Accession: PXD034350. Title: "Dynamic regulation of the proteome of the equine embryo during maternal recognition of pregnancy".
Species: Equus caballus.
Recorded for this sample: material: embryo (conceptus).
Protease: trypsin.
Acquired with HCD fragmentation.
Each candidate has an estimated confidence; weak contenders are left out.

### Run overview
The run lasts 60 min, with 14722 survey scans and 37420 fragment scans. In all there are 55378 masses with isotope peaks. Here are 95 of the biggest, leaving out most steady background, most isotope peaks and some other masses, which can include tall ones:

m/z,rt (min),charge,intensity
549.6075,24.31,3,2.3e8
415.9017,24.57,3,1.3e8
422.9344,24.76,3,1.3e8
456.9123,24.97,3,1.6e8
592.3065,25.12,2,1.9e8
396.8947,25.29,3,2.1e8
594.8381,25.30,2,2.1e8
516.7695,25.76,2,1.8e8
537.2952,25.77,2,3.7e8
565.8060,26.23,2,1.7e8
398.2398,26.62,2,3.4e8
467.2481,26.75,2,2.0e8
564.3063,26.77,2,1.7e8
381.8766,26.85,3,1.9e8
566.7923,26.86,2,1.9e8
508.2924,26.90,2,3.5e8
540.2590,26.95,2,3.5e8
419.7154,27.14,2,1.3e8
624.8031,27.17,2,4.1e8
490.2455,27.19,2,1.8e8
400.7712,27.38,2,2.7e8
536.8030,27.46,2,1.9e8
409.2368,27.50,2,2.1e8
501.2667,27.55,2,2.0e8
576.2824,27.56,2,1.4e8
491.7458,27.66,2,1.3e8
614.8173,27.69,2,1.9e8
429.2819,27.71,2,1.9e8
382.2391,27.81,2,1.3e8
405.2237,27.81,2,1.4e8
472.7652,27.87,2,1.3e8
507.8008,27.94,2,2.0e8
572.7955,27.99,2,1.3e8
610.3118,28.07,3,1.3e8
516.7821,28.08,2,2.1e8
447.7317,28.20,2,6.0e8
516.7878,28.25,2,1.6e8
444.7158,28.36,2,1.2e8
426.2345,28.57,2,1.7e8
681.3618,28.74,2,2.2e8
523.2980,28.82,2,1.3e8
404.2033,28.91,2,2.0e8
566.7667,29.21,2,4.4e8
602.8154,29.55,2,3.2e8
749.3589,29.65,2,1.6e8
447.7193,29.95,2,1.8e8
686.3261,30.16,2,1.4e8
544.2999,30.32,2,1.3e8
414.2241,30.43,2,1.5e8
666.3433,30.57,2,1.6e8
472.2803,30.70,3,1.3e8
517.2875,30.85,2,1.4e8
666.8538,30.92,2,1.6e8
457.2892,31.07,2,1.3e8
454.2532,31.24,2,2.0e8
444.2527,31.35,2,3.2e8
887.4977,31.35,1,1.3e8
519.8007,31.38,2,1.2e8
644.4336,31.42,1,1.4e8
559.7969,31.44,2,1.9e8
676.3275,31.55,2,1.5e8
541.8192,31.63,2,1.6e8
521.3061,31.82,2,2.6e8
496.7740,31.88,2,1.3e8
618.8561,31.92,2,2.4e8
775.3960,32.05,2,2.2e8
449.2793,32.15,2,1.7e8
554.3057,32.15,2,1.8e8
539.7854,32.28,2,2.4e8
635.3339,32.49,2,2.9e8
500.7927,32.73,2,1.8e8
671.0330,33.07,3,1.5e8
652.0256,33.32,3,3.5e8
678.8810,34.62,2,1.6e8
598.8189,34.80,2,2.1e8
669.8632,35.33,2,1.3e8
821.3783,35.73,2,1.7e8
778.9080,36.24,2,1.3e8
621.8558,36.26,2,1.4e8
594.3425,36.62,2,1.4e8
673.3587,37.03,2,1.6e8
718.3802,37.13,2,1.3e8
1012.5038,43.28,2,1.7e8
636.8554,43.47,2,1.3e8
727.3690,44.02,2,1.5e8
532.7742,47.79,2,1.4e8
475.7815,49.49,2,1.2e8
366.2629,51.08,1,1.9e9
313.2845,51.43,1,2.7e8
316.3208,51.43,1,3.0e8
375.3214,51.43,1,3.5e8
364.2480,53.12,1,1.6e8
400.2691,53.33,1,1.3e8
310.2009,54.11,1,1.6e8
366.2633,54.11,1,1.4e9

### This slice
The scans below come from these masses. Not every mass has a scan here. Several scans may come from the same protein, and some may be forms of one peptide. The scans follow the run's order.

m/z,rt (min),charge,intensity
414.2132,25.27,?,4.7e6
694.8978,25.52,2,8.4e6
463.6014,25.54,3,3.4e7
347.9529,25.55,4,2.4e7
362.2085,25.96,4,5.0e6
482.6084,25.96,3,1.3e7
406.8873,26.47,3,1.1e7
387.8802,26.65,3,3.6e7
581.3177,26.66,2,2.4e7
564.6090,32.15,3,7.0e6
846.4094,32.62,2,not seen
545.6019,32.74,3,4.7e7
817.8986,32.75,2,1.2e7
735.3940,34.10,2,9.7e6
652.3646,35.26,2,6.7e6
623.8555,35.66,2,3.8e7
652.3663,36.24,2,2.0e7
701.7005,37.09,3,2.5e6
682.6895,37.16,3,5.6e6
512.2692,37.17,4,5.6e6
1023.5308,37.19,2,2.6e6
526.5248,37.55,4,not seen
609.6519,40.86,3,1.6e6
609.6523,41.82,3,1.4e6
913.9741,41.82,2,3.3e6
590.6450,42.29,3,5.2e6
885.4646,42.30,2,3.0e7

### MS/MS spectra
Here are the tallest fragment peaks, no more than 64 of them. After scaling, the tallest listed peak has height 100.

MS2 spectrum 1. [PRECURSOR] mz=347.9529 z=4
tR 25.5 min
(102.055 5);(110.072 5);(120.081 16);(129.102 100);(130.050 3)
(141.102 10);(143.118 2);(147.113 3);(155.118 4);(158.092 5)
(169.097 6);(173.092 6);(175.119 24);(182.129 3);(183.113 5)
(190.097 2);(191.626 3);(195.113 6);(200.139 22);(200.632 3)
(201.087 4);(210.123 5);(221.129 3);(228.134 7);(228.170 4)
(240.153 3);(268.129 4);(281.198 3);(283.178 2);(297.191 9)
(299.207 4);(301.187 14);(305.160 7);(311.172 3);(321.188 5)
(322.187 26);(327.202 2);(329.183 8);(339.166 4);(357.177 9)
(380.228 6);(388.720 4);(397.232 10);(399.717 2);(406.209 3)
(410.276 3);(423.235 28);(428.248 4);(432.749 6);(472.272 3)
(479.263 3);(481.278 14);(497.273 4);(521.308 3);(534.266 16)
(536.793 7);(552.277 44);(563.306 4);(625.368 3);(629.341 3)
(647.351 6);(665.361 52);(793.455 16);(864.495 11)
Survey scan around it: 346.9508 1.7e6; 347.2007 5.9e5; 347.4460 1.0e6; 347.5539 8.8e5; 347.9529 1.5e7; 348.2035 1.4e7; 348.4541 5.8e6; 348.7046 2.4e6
Possible identities: {"VKAEPAKIETFR": "99%"}
From: Phosphoglycerate kinase 1 (PGK1, P00559)
Peaks accounted for: imm E (102.055); imm F (120.081); b3-H2O²⁺ (141.102); y1-NH3 (158.092); internal-PA (169.097); internal-AE-CO (173.092); y1 (175.119); internal-KA (200.139); internal-AE (201.087); b2 (228.170); y4-NH3²⁺ (268.129); b3-H2O (281.198); internal-PAK (297.191); b3 (299.207); y2-NH3 (305.160); internal-KAE-H2O (311.172); y8³⁺ (321.188); y2 (322.187); internal-KAE (329.183); y6-NH3²⁺ (388.720); y6²⁺ (397.232); y3-NH3 (406.209); internal-PAKI (410.276); y3 (423.235); b4 (428.248); y7²⁺ (432.749); y8-H2O²⁺ (472.272); y8²⁺ (481.278); y4-H2O (534.266); y9-H2O²⁺ (536.793); y4 (552.277); y5-H2O (647.351); y5 (665.361); y6 (793.455); y7 (864.495)

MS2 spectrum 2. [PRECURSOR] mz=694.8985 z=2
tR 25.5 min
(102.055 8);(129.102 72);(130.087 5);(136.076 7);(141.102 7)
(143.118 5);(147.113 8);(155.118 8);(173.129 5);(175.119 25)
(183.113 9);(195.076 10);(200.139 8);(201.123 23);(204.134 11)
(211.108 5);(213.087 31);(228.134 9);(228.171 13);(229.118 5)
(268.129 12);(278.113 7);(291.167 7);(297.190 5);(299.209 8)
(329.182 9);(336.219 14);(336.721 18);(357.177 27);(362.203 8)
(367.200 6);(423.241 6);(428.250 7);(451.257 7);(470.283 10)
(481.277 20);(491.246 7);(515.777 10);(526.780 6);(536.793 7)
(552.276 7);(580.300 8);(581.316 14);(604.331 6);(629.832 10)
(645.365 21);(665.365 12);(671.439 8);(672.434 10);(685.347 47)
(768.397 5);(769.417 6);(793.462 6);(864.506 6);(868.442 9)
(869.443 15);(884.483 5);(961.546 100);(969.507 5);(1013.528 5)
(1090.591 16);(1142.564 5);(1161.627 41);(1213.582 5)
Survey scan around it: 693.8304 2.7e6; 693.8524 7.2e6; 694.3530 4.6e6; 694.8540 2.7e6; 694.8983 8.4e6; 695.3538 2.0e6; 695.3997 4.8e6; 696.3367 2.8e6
Same neutral mass as scan 1, in a different charge state and at about the same time. Recurring here: scan 1's b3, b4, y1, y3, y4, y5, y6 and y8²⁺.
Possible identities: {"VKAEPAKIETFR": "99%"}
From: Phosphoglycerate kinase 1 (PGK1, P00559)
Peaks accounted for: imm E (102.055); y1 (175.119); b2 (228.171); internal-PAK (297.190); b3 (299.209); internal-KAE (329.182); y3 (423.241); b4 (428.250); y8²⁺ (481.277); y9-H2O²⁺ (536.793); y4 (552.276); y10²⁺ (581.316); y11²⁺ (645.365); y5 (665.365); y6 (793.462); y8 (961.546); y9 (1090.591); y10 (1161.627)

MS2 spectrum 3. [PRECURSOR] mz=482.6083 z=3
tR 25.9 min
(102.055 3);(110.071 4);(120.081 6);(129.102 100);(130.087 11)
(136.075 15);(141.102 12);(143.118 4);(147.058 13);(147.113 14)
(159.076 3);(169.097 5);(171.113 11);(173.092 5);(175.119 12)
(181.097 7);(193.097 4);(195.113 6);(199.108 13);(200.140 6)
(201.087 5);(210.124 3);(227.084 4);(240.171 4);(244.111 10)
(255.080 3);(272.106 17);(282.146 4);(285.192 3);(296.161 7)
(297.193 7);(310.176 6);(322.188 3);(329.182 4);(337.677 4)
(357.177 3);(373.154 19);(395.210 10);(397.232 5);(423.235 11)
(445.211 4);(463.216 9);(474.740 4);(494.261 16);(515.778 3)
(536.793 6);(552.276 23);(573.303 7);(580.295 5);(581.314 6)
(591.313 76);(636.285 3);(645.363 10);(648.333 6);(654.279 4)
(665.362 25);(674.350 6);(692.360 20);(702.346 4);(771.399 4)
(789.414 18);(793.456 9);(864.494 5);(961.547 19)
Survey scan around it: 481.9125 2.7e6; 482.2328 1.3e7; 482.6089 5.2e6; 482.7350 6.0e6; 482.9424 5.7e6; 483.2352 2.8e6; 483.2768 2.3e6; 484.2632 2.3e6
Relative to scan 1, the neutral mass is about 57.02 Da heavier. Recurring here: scan 1's y1, y2, y3, y4, y5, y6, y6²⁺ and y7. Moved by the same mass: that scan's b2 to 285.192.
Possible identities: {"[Carbamidomethyl]-VKAEPAKIETFR": "90%"}
From: Phosphoglycerate kinase 1 (PGK1, P00559)
Peaks accounted for: imm E (102.055); imm F (120.081); a1 (129.102); y1 (175.119); b2 (285.192); internal-PAK (297.193); y2 (322.188); internal-KAE (329.182); y6²⁺ (397.232); y3 (423.235); y9-H2O²⁺ (536.793); y4 (552.276); y10²⁺ (581.314); y11²⁺ (645.363); y5-NH3 (648.333); y5 (665.362); y6 (793.456); y7 (864.494); y8 (961.547)

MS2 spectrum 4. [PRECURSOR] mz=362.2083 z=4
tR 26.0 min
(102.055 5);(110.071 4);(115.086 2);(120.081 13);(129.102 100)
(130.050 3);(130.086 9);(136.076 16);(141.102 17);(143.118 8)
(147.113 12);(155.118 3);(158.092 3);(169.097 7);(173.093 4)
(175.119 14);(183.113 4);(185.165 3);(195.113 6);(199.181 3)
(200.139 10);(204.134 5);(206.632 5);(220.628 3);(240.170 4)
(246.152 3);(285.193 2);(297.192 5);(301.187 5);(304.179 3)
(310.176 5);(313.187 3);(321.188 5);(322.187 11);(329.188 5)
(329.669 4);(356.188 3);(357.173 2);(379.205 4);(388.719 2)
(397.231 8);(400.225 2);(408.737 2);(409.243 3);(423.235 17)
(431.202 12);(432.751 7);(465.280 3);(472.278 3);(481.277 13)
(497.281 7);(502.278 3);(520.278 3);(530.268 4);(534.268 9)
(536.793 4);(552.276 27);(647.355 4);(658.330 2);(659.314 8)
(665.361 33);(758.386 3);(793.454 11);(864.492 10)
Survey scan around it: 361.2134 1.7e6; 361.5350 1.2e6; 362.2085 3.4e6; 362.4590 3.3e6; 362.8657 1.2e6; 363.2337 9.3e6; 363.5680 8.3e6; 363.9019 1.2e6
The same neutral mass as scan 3, in a different charge state and at about the same time. The peaks in common include that scan's y1, y2, y3, y4, y5, y6, y6²⁺ and y7.
Possible identities: {"[Carbamidomethyl]-VKAEPAKIETFR": "65%", "VK[Carbamidomethyl]AEPAKIETFR": "5%"}
Too few site-determining ions to place the modification firmly.
From: Phosphoglycerate kinase 1 (PGK1, P00559), if the peptide is right
Peaks accounted for, assuming the first: imm E (102.055); imm F (120.081); a1 (129.102); internal-PA-CO (141.102); y1-NH3 (158.092); internal-PA (169.097); y1 (175.119); internal-KA (200.139); b2 (285.193); internal-PAK (297.192); y2-H2O (304.179); y8³⁺ (321.188); y2 (322.187); y6-NH3²⁺ (388.719); y6²⁺ (397.231); y3 (423.235); y7²⁺ (432.751); internal-KIET (472.278); y8²⁺ (481.277); y4-H2O (534.268); y9-H2O²⁺ (536.793); y4 (552.276); y5-H2O (647.355); y5 (665.361); y6 (793.454); y7 (864.492)

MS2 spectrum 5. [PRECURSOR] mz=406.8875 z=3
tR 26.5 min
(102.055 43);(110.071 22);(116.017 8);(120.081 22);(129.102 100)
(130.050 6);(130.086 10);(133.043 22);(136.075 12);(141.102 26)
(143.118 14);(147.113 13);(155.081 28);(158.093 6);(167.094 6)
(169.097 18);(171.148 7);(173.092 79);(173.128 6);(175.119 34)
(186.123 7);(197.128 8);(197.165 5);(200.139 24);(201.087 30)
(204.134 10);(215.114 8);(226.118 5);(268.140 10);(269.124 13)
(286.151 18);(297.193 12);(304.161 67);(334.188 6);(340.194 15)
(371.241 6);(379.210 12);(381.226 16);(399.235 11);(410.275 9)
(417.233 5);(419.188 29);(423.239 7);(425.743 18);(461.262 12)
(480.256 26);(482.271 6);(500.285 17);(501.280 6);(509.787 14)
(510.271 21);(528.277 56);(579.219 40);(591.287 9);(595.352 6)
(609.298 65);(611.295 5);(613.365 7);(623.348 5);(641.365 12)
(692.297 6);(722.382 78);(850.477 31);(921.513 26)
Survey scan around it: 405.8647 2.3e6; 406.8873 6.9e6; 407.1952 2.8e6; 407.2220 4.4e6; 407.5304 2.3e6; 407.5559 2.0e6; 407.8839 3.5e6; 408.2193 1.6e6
Possible identities: {"AEPAKIE[Carbamidomethyl]TFR": "30%"}
From: Phosphoglycerate kinase 1 (PGK1, P00559), if the peptide is right
Peaks accounted for: imm E (102.055); imm F (120.081); y1-NH3 (158.093); a2 (173.092); y1 (175.119); b2 (201.087); internal-PAK (297.193); y8³⁺ (340.194); internal-PAKI (410.275); y6-NH3²⁺ (417.233); y3 (423.239); y6²⁺ (425.743); y7²⁺ (461.262); y8-NH3²⁺ (501.280); y8²⁺ (509.787); y4-H2O (591.287); y4 (609.298); y5 (722.382); y6 (850.477); y7 (921.513)

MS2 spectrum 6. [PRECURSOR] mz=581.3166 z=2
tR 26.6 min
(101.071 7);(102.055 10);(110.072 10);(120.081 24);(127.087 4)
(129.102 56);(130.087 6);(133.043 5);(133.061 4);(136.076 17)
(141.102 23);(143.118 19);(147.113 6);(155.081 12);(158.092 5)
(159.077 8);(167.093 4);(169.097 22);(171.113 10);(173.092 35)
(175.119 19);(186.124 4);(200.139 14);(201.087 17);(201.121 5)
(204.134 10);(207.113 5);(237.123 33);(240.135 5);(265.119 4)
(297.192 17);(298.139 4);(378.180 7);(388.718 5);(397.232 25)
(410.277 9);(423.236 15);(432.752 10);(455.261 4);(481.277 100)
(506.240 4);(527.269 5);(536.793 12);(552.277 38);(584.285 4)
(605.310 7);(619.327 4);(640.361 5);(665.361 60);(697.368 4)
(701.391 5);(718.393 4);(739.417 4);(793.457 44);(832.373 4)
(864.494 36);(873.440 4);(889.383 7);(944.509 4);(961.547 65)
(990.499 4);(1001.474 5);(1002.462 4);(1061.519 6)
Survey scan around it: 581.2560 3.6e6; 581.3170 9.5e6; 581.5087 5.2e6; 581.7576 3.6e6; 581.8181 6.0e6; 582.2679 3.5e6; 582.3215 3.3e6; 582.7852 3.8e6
Relative to scan 2, this peptide measures about 227.16 Da lighter. The peaks in common include scan 2's y1, y3, y4, y5, y6, y8 and y8²⁺. Moved by the same mass: scan 2's b4 to 201.087 (b2 here).
Possible identities: {"AEPAKIETFR": "99%"}
From: Phosphoglycerate kinase 1 (PGK1, P00559)
Peaks accounted for: imm E (102.055); imm F (120.081); internal-PA-CO (141.102); y1-NH3 (158.092); internal-PA (169.097); a2 (173.092); y1 (175.119); internal-AK (200.139); b2 (201.087); b5-H2O²⁺ (240.135); internal-PAK (297.192); b3 (298.139); y6-NH3²⁺ (388.718); y6²⁺ (397.232); internal-PAKI (410.277); y3 (423.236); y7²⁺ (432.752); y8²⁺ (481.277); y9-H2O²⁺ (536.793); y4 (552.277); y5 (665.361); y6 (793.457); y7 (864.494); y8 (961.547)

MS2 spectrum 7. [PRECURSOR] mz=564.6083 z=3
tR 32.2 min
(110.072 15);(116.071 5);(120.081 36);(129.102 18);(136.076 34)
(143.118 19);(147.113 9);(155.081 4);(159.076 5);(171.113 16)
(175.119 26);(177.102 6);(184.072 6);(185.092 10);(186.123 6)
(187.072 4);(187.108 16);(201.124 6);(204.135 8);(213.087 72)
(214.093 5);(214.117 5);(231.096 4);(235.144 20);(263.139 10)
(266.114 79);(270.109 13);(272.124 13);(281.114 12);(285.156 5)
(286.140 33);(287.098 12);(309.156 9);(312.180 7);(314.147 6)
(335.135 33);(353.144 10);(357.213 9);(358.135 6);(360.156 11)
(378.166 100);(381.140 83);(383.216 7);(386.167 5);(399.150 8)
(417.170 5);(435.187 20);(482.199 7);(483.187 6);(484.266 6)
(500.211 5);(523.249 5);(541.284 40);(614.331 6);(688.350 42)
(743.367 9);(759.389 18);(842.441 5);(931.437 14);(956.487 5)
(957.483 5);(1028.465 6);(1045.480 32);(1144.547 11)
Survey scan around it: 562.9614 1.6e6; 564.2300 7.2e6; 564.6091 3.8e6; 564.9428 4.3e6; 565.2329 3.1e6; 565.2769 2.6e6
Possible identities: {"LGDVYVND[Carbamidomethyl]AFGTAHR": "90%"}
From: Phosphoglycerate kinase 1 (PGK1, P00559) (or a close relative)
Peaks accounted for: imm H (110.072); imm F (120.081); imm Y (136.076); a2 (143.118); b2 (171.113); y1 (175.119); internal-GDV (272.124); b3 (286.140); y2 (312.180); internal-ND[Carbamidomethyl]A (358.135); internal-DVY (378.166); y3 (383.216); internal-VND[Carbamidomethyl] (386.167); internal-GDVY (435.187); y4 (484.266); y9²⁺ (523.249); y5 (541.284); y6 (688.350); b7-H2O (743.367); y7 (759.389); y8 (931.437); y9 (1045.480); y10 (1144.547)

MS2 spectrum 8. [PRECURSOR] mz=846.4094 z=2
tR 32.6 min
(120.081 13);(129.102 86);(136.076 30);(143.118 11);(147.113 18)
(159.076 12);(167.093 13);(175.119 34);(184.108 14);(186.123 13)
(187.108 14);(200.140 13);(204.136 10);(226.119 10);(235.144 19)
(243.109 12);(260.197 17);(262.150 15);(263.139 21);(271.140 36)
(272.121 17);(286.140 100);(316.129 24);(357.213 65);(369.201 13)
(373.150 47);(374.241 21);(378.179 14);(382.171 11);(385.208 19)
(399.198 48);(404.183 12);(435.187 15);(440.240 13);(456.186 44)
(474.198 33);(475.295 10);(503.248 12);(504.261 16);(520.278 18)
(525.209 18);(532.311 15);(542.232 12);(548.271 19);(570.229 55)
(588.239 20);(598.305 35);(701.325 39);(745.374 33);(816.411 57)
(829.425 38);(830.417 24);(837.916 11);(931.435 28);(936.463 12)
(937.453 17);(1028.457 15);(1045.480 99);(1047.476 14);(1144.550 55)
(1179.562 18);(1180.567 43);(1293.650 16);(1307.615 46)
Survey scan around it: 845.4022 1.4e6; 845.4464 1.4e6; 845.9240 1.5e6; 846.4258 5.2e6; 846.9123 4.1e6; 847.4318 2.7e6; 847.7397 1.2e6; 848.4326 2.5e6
Same neutral mass as scan 7, at another charge and at about the same time. A modification may sit on another residue here, which would move the fragments between the two sites. Shared peaks include scan 7's b3, y1, y8, y9 and y10.
Possible identities: {"LGDVYVNDAFGTAH[Carbamidomethyl]R": "90%"}
From: Phosphoglycerate kinase 1 (PGK1, P00559) (or a close relative)
Peaks accounted for: imm F (120.081); imm Y (136.076); a2 (143.118); y1 (175.119); internal-GDV (272.121); b3 (286.140); a4 (357.213); y2 (369.201); b4 (385.208); internal-GDVY (435.187); y3 (440.240); a5 (520.278); b5 (548.271); y5 (598.305); y6 (745.374); y7 (816.411); y8 (931.435); y9-NH3 (1028.457); y9 (1045.480); y10 (1144.550); y11 (1307.615)

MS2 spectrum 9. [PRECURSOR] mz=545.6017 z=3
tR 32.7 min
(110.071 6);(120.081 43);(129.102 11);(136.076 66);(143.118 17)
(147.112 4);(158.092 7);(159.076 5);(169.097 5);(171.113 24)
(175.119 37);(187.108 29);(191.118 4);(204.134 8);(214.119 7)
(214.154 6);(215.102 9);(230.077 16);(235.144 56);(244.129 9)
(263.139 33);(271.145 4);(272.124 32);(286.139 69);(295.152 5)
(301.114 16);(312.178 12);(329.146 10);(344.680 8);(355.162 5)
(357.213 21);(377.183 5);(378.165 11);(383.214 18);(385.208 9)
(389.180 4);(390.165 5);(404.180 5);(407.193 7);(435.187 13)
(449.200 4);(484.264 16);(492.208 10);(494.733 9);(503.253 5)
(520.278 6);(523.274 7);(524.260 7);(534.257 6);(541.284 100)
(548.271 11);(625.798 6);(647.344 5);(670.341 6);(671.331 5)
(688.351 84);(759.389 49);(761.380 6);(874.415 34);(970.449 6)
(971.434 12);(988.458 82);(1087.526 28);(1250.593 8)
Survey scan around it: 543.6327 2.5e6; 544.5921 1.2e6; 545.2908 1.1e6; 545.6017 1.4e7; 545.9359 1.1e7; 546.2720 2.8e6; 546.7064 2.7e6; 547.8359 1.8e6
Compared with scan 7, this peptide measures about 57.02 Da lighter. Shared peaks include that scan's b3, y1, y2, y3, y4, y5, y6 and y7. Shifted by that mass, divided by the ion's charge: scan 7's y8 to 874.415, y9 to 988.458, y9²⁺ to 494.733, y10 to 1087.526.
Possible identities: {"LGDVYVNDAFGTAHR": "99%"}
From: Phosphoglycerate kinase 1 (PGK1, P00559) (or a close relative)
Peaks accounted for: imm H (110.071); imm F (120.081); imm Y (136.076); a2 (143.118); y1-NH3 (158.092); internal-GT (159.076); b2 (171.113); y1 (175.119); internal-DV-CO (187.108); internal-VN (214.119); internal-DV (215.102); internal-ND (230.077); internal-VY-CO (235.144); internal-VY (263.139); y5²⁺ (271.145); internal-GDV (272.124); b3 (286.139); y2-NH3 (295.152); internal-NDA (301.114); y2 (312.178); internal-VND (329.146); y6²⁺ (344.680); a4 (357.213); internal-YVN (377.183); internal-DVY (378.165); y3 (383.214); b4 (385.208); internal-GDVY (435.187); y4 (484.264); internal-YVND (492.208); y9²⁺ (494.733); a5 (520.278); y5-H2O (523.274); y5-NH3 (524.260); y5 (541.284); b5 (548.271); y11²⁺ (625.798); b6 (647.344); y6-H2O (670.341); y6-NH3 (671.331); y6 (688.351); y7 (759.389); b7 (761.380); y8 (874.415); y9-H2O (970.449); y9-NH3 (971.434); y9 (988.458); y10 (1087.526); y11 (1250.593)

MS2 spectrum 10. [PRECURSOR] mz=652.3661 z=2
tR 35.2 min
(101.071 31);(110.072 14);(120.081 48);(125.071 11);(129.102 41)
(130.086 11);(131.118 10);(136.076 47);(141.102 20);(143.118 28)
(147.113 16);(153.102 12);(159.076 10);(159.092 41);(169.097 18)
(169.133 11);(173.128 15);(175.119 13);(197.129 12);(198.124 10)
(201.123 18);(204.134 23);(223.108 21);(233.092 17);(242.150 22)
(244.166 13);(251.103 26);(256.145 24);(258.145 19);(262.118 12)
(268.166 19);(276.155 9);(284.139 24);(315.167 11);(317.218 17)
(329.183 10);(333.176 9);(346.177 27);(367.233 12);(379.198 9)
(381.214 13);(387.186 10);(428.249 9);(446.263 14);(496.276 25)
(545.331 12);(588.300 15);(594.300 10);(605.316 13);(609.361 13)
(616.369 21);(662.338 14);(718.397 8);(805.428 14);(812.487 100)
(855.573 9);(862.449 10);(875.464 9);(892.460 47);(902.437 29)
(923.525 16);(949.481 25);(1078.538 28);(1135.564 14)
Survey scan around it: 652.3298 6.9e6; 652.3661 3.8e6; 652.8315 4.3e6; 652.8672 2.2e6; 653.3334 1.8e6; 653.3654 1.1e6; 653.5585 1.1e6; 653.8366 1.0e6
Possible identities: {"YSLQPVAVE[Carbamidomethyl]LK": "40%"}
From: Phosphoglycerate kinase 1 (PGK1, P00559), if the peptide is right
Peaks accounted for: imm Q (101.071); y1-H2O (129.102); y1-NH3 (130.086); imm Y (136.076); y1 (147.113); a2 (223.108); b2-H2O (233.092); b2 (251.103); internal-PVA (268.166); internal-SLQ (329.183); b3-H2O (346.177); internal-PVAV (367.233); y3-H2O (428.249); y3 (446.263); y4 (545.331); y5 (616.369); y7 (812.487); y8-NH3 (923.525)

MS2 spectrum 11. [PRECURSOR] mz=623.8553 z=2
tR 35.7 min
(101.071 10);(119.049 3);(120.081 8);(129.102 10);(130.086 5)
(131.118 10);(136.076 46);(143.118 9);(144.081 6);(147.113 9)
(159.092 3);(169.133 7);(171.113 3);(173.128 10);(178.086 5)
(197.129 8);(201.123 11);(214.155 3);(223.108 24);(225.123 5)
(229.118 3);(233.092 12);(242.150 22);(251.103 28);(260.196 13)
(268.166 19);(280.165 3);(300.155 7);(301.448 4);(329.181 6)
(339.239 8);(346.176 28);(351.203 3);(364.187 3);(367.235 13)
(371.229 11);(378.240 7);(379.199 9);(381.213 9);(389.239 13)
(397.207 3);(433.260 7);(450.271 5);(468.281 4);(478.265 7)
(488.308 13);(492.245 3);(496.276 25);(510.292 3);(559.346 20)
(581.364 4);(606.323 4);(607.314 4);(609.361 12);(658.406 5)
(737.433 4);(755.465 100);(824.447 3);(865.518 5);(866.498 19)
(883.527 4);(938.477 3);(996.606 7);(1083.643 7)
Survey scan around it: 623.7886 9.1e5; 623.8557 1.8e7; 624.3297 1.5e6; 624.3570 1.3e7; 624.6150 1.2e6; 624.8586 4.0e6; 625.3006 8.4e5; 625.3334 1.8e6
Possible identities: {"YSLQPVAVELK": "99%"}
From: Phosphoglycerate kinase 1 (PGK1, P00559)
Peaks accounted for: imm Q (101.071); y1-H2O (129.102); y1-NH3 (130.086); imm Y (136.076); internal-VA-CO (143.118); y1 (147.113); internal-PV-CO (169.133); internal-VA (171.113); internal-SL-CO (173.128); internal-PV (197.129); internal-SL (201.123); internal-LQ-CO (214.155); a2 (223.108); internal-VE (229.118); b2-H2O (233.092); internal-LQ (242.150); b2 (251.103); y2 (260.196); internal-PVA (268.166); internal-AVE (300.155); internal-SLQ (329.181); b3-H2O (346.176); b3 (364.187); internal-PVAV (367.235); y3-H2O (371.229); y7²⁺ (378.240); y3 (389.239); y8-H2O²⁺ (433.260); y4 (488.308); b4 (492.245); internal-PVAVE (496.276); y5 (559.346); internal-PVAVEL (609.361); y6 (658.406); y7 (755.465); y8-H2O (865.518); y8-NH3 (866.498); y8 (883.527); y9 (996.606); y10 (1083.643)

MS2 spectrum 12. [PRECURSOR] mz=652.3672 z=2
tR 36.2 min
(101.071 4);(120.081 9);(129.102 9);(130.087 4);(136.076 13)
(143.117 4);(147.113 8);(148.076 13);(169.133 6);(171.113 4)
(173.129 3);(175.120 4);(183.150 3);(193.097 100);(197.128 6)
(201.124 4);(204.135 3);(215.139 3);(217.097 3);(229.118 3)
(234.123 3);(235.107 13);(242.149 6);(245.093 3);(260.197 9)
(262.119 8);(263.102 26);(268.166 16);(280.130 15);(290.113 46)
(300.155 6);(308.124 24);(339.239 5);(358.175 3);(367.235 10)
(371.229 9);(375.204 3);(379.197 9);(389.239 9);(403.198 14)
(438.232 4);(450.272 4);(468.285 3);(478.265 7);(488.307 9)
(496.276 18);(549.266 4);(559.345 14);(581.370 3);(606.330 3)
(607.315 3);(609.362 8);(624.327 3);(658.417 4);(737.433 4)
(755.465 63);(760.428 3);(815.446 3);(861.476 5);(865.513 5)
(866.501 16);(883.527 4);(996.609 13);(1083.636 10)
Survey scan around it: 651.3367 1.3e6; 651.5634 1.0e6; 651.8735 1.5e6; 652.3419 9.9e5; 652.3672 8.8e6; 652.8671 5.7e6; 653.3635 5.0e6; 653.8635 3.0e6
Compared with scan 11, this peptide measures about 57.02 Da heavier. Recurring here: that scan's y3, y4, y5, y6, y7, y8, y9 and y10. Shifted by that mass: that scan's b2 to 308.124, b4 to 549.266.
Possible identities: {"[Carbamidomethyl]-YSLQPVAVELK": "90%"}
From: Phosphoglycerate kinase 1 (PGK1, P00559)
Peaks accounted for: imm Q (101.071); y1-H2O (129.102); y1-NH3 (130.087); imm Y (136.076); internal-VA-CO (143.117); y1 (147.113); internal-PV-CO (169.133); internal-VA (171.113); internal-SL-CO (173.129); a1 (193.097); internal-PV (197.128); internal-SL (201.124); internal-VE (229.118); internal-LQ (242.149); y2 (260.197); internal-PVA (268.166); a2 (280.130); b2-H2O (290.113); internal-AVE (300.155); b2 (308.124); internal-PVAV (367.235); y3-H2O (371.229); y3 (389.239); b3-H2O (403.198); y4 (488.307); internal-PVAVE (496.276); b4 (549.266); y5 (559.345); internal-PVAVEL (609.362); y6 (658.417); y7 (755.465); y8-H2O (865.513); y8-NH3 (866.501); y8 (883.527); y9 (996.609); y10 (1083.636)

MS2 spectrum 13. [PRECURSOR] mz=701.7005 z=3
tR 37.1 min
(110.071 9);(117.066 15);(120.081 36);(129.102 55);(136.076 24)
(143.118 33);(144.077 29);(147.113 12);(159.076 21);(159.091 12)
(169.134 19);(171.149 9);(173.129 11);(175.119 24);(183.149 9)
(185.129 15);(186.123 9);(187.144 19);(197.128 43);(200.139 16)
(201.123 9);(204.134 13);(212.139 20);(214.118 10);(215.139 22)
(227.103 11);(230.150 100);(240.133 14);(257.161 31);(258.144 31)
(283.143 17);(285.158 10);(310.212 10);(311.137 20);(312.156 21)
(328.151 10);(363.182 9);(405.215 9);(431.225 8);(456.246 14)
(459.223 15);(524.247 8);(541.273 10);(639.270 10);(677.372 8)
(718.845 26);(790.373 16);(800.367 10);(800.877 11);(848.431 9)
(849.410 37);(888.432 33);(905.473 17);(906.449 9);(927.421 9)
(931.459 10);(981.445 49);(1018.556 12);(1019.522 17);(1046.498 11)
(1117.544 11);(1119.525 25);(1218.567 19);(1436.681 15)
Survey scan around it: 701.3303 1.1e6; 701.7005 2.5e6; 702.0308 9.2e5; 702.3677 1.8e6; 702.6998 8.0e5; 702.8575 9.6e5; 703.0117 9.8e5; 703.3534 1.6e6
Possible identities: {"ITLPVDFVTADKFDEH[Carbamidomethyl]AK": "45%", "ITLPVDFVTADKFDE[Carbamidomethyl]HAK": "30%"}
Too few site-determining ions to place the modification firmly.
From: a variant or close relative of Phosphoglycerate kinase 1 (PGK1, P00559), if the peptide is right
Peaks accounted for, assuming the first: imm H (110.071); imm F (120.081); y1-H2O (129.102); y1 (147.113); a2 (187.144); b2-H2O (197.128); y2-H2O (200.139); y2-NH3 (201.123); b2 (215.139); b3-H2O (310.212); internal-PVD (312.156); internal-PVDF (459.223); y4-NH3 (524.247); y4 (541.273); y5-NH3 (639.270); y13²⁺ (790.373); y15²⁺ (888.432); y7 (931.459); y8 (1046.498); y10 (1218.567)

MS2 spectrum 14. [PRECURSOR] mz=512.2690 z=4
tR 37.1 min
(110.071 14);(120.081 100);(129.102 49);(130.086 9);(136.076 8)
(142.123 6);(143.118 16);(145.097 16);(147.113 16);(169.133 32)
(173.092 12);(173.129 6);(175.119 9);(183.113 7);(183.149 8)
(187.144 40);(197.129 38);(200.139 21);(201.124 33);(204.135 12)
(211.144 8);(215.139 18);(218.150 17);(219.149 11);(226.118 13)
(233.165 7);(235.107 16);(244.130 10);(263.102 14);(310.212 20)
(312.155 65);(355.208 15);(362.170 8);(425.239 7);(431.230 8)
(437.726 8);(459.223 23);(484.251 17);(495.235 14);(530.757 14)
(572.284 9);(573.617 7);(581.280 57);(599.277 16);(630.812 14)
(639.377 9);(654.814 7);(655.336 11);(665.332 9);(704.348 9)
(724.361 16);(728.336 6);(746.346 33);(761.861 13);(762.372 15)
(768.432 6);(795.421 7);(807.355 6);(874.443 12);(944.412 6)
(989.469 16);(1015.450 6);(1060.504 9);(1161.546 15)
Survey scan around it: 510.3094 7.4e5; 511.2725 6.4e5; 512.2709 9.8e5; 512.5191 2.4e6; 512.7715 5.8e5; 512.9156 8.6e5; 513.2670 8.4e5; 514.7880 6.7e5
Possible identities: {"ITLPVDFVTADKFDEHAK": "99%"}
From: a variant or close relative of Phosphoglycerate kinase 1 (PGK1, P00559)
Peaks accounted for: imm H (110.071); imm F (120.081); y1-H2O (129.102); y1-NH3 (130.086); internal-TA-CO (145.097); y1 (147.113); internal-TA (173.092); internal-LP-CO (183.149); a2 (187.144); b2-H2O (197.129); y2-H2O (200.139); y2-NH3 (201.124); internal-LP (211.144); b2 (215.139); y2 (218.150); internal-DF-CO (235.107); internal-DK (244.130); internal-DF (263.102); b3-H2O (310.212); internal-PVD (312.155); y3 (355.208); internal-VDF (362.170); internal-LPVD (425.239); y7²⁺ (437.726); internal-PVDF (459.223); y4 (484.251); y8²⁺ (495.235); y9²⁺ (530.757); y15³⁺ (573.617); y10²⁺ (581.280); y5 (599.277); y11²⁺ (630.812); b6 (639.377); y12²⁺ (704.348); y6-H2O (728.336); y6 (746.346); y13²⁺ (761.861); b7-H2O (768.432); y7 (874.443); y8 (989.469); y9 (1060.504); y10 (1161.546)

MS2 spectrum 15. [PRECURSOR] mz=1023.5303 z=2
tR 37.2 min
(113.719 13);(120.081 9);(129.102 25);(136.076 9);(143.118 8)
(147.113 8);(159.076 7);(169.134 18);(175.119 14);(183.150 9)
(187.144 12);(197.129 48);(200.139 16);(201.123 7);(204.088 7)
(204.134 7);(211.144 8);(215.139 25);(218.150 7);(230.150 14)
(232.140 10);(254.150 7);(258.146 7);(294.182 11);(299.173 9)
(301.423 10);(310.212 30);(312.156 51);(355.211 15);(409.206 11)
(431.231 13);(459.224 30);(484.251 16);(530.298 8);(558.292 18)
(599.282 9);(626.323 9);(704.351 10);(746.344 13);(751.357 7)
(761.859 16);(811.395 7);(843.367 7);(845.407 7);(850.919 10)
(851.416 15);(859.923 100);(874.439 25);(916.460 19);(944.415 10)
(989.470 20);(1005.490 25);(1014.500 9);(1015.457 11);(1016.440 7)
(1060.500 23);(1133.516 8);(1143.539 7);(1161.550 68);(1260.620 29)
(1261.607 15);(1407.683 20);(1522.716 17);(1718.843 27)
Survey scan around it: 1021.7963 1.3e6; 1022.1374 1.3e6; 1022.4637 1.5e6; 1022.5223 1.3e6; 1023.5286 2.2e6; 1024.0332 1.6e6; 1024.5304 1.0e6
Same neutral mass as scan 14, in a different charge state and at about the same time. The peaks in common include that scan's y5, y6, y7, y8, y9, y10, y12²⁺ and y13²⁺.
Possible identities: {"ITLPVDFVTADKFDEHAK": "99%"}
From: a variant or close relative of Phosphoglycerate kinase 1 (PGK1, P00559)
Peaks accounted for: imm F (120.081); y1-H2O (129.102); y1 (147.113); internal-LP-CO (183.150); a2 (187.144); b2-H2O (197.129); y2-H2O (200.139); y2-NH3 (201.123); internal-LP (211.144); b2 (215.139); y2 (218.150); b3-H2O (310.212); internal-PVD (312.156); y3 (355.211); internal-PVDF (459.224); y4 (484.251); internal-PVDFV (558.292); y5 (599.282); y12²⁺ (704.351); y6 (746.344); y13²⁺ (761.859); y14²⁺ (811.395); y15-H2O²⁺ (850.919); y15-NH3²⁺ (851.416); y15²⁺ (859.923); y7 (874.439); y16²⁺ (916.460); y8 (989.470); y9 (1060.500); y10-H2O (1143.539); y10 (1161.550); y11 (1260.620); y12 (1407.683); y13 (1522.716); y15 (1718.843)

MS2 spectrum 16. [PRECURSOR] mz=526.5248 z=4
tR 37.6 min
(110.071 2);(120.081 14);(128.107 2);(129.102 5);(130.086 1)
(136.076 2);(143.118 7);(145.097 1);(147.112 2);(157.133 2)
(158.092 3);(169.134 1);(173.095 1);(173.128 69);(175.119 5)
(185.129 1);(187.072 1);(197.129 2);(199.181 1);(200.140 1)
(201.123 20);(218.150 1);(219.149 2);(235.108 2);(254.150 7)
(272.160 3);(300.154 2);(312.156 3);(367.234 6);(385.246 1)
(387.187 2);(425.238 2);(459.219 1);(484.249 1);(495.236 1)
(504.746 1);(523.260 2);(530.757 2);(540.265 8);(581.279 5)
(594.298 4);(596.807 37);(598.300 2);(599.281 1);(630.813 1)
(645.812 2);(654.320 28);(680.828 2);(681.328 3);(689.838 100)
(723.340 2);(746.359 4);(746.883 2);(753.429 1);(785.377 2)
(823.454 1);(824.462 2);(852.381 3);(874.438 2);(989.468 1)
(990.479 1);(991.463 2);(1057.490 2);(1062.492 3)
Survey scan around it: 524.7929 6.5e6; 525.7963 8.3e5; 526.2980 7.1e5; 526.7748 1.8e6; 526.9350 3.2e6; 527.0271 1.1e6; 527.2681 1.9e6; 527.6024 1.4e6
Relative to scan 14, the neutral mass is about 57.02 Da heavier. Shared peaks include scan 14's y4, y5, y7, y8, y8²⁺, y9²⁺, y10²⁺ and y11²⁺. Shifted by that mass: that scan's b2 to 272.160.
Possible identities: {"[Carbamidomethyl]-ITLPVDFVTADKFDEHAK": "75%"}
From: a variant or close relative of Phosphoglycerate kinase 1 (PGK1, P00559), if the peptide is right
Peaks accounted for: imm H (110.071); imm F (120.081); y1-H2O (129.102); y1-NH3 (130.086); a1 (143.118); y1 (147.112); y2-H2O (200.140); y2-NH3 (201.123); y2 (218.150); b2-H2O (254.150); b2 (272.160); internal-PVD (312.156); b3-H2O (367.234); b3 (385.246); internal-VTAD (387.187); internal-LPVD (425.238); internal-PVDF (459.219); y4 (484.249); y8²⁺ (495.236); y9²⁺ (530.757); y10²⁺ (581.279); y5 (599.281); y11²⁺ (630.813); y7 (874.438); y8 (989.468); y8 isotope (990.479)

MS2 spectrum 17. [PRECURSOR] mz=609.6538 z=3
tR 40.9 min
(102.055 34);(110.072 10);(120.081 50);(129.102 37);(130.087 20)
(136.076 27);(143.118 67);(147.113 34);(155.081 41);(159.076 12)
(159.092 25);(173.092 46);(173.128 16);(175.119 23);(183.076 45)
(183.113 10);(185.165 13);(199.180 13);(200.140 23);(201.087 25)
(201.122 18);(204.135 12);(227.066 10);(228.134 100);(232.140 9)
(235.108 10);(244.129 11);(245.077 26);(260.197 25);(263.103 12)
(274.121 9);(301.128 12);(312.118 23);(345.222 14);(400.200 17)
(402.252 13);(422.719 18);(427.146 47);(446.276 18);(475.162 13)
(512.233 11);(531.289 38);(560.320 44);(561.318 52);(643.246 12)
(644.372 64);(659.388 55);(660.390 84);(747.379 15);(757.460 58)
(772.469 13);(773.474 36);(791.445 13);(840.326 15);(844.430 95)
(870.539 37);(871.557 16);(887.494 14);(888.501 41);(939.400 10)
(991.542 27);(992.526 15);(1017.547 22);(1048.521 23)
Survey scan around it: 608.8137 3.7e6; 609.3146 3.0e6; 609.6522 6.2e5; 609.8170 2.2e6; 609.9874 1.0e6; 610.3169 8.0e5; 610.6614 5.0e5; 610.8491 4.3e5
Possible identities: {"[Carbamidomethyl]-AC[Carbamidomethyl]ADPAAGSVILLENLR": "50%", "AC[Carbamidomethyl]AD[Carbamidomethyl]PAAGSVILLENLR": "25%"}
Too few site-determining ions to place the modification firmly.
From: Phosphoglycerate kinase 1 (PGK1, P00559), if the peptide is right
Peaks accounted for, assuming the first: imm E (102.055); y1 (175.119); y3 (402.252); b4 (475.162); y4 (531.289); b6 (643.246); y5 (644.372); y6 (757.460); b9-H2O (840.326); y7 (870.539); b10-H2O (939.400)

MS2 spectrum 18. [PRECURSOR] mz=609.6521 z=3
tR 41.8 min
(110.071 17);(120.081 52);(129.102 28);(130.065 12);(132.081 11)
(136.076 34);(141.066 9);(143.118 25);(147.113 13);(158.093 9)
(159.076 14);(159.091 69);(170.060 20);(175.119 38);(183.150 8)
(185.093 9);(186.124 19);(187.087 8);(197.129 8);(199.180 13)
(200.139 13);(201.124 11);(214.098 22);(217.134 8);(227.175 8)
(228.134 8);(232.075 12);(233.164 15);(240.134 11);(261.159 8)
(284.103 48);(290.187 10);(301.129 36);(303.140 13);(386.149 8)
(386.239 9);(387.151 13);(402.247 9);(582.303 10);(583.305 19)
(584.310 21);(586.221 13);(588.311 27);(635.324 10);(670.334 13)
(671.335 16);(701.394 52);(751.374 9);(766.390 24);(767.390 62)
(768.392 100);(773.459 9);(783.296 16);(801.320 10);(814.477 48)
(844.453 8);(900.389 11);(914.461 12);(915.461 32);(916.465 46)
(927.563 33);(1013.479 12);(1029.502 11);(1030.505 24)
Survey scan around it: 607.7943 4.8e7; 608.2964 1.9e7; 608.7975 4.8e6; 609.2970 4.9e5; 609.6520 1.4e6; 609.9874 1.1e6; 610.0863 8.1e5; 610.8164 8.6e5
Possible identities: {"AC[Carbamidomethyl]ADPAAGSVILLE[Carbamidomethyl]NLR": "90%"}
From: Phosphoglycerate kinase 1 (PGK1, P00559)
Peaks accounted for: y1-NH3 (158.093); y1 (175.119); b2 (232.075); internal-PAA (240.134); y3 (402.247); y4 (588.311); y5 (701.394); b9 (801.320); y6 (814.477); b10 (900.389); y7 (927.563); b11 (1013.479)

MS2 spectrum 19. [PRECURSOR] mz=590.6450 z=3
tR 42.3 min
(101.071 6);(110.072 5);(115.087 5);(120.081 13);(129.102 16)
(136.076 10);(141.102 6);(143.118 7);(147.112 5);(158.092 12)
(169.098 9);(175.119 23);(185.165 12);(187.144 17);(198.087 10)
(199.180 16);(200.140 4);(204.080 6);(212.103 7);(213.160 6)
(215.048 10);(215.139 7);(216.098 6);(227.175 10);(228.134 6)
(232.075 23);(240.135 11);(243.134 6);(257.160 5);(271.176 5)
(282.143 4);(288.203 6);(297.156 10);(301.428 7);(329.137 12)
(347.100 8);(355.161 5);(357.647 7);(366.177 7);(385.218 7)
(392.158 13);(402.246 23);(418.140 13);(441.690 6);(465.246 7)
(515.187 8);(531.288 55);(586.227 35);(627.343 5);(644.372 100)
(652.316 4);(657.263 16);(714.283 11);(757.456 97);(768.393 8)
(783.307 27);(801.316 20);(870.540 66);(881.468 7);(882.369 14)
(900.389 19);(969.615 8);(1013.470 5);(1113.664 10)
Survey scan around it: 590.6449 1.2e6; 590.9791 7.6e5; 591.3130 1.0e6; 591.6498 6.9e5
Compared with scan 18, the neutral mass is about 57.02 Da lighter. Recurring here: that scan's b2, b9, b10, b11, y1 and y3. Shifted by that mass: scan 18's y4 to 531.288, y5 to 644.372, y6 to 757.456, y7 to 870.540.
Possible identities: {"AC[Carbamidomethyl]ADPAAGSVILLENLR": "99%"}
From: Phosphoglycerate kinase 1 (PGK1, P00559)
Peaks accounted for: internal-PA-CO (141.102); y1-NH3 (158.092); internal-PA (169.098); y1 (175.119); internal-VI-CO (185.165); internal-AGS-H2O (198.087); internal-IL-CO (199.180); internal-NL-CO (200.140); a2 (204.080); internal-VI (213.160); internal-LE-CO (215.139); internal-AGS (216.098); internal-IL (227.175); internal-NL (228.134); b2 (232.075); internal-PAA (240.135); internal-LE (243.134); y2-NH3 (271.176); y2 (288.203); internal-PAAG (297.156); internal-C[Carbamidomethyl]AD (347.100); internal-ADPA (355.161); y3-NH3 (385.218); y3 (402.246); b4 (418.140); b5 (515.187); y4 (531.288); b6 (586.227); y5-NH3 (627.343); y5 (644.372); b7 (657.263); b8 (714.283); y6 (757.456); b9-H2O (783.307); b9 (801.316); y7 (870.540); b10-H2O (882.369); b10 (900.389); y8 (969.615); b11 (1013.470); y10 (1113.664)

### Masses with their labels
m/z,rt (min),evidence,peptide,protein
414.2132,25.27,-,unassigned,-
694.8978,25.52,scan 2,VKAEPAKIETFR,PGK1
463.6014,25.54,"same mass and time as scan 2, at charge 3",VKAEPAKIETFR,PGK1
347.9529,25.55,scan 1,VKAEPAKIETFR,PGK1
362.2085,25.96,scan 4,[Carbamidomethyl]-VKAEPAKIETFR (uncertain),"PGK1, if the peptide is right"
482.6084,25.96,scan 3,[Carbamidomethyl]-VKAEPAKIETFR,PGK1
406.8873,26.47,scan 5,AEPAKIE[Carbamidomethyl]TFR (only a guess),"PGK1, if the peptide is right"
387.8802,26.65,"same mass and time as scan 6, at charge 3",AEPAKIETFR,PGK1
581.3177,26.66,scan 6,AEPAKIETFR,PGK1
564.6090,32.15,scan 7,LGDVYVND[Carbamidomethyl]AFGTAHR,PGK1 (or a close relative)
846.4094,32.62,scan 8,LGDVYVNDAFGTAH[Carbamidomethyl]R,PGK1 (or a close relative)
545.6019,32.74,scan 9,LGDVYVNDAFGTAHR,PGK1 (or a close relative)
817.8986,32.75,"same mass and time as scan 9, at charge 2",LGDVYVNDAFGTAHR,PGK1 (or a close relative)
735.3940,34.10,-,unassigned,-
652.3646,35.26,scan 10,YSLQPVAVE[Carbamidomethyl]LK (only a guess),"PGK1, if the peptide is right"
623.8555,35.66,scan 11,YSLQPVAVELK,PGK1
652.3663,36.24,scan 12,[Carbamidomethyl]-YSLQPVAVELK,PGK1
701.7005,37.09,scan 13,ITLPVDFVTADKFDEH[Carbamidomethyl]AK (only a guess),"a variant or close relative of PGK1, if the peptide is right"
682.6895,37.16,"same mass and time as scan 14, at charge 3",ITLPVDFVTADKFDEHAK,a variant or close relative of PGK1
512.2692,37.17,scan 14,ITLPVDFVTADKFDEHAK,a variant or close relative of PGK1
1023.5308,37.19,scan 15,ITLPVDFVTADKFDEHAK,a variant or close relative of PGK1
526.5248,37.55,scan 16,[Carbamidomethyl]-ITLPVDFVTADKFDEHAK (uncertain),"a variant or close relative of PGK1, if the peptide is right"
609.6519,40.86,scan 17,[Carbamidomethyl]-AC[Carbamidomethyl]ADPAAGSVILLENLR (uncertain),"PGK1, if the peptide is right"
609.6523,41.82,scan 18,AC[Carbamidomethyl]ADPAAGSVILLE[Carbamidomethyl]NLR,PGK1
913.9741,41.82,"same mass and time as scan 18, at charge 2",AC[Carbamidomethyl]ADPAAGSVILLE[Carbamidomethyl]NLR,PGK1
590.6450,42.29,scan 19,AC[Carbamidomethyl]ADPAAGSVILLENLR,PGK1
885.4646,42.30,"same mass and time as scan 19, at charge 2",AC[Carbamidomethyl]ADPAAGSVILLENLR,PGK1

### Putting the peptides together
- Scans 1, 2, 3, 6, 7, 8, 9, 11, 12, 14, 15, 18 and 19: 6 peptides of Phosphoglycerate kinase 1 (PGK1, P00559) or of its close relatives. Scans 4, 5, 10, 13, 16 and 17 may belong here too.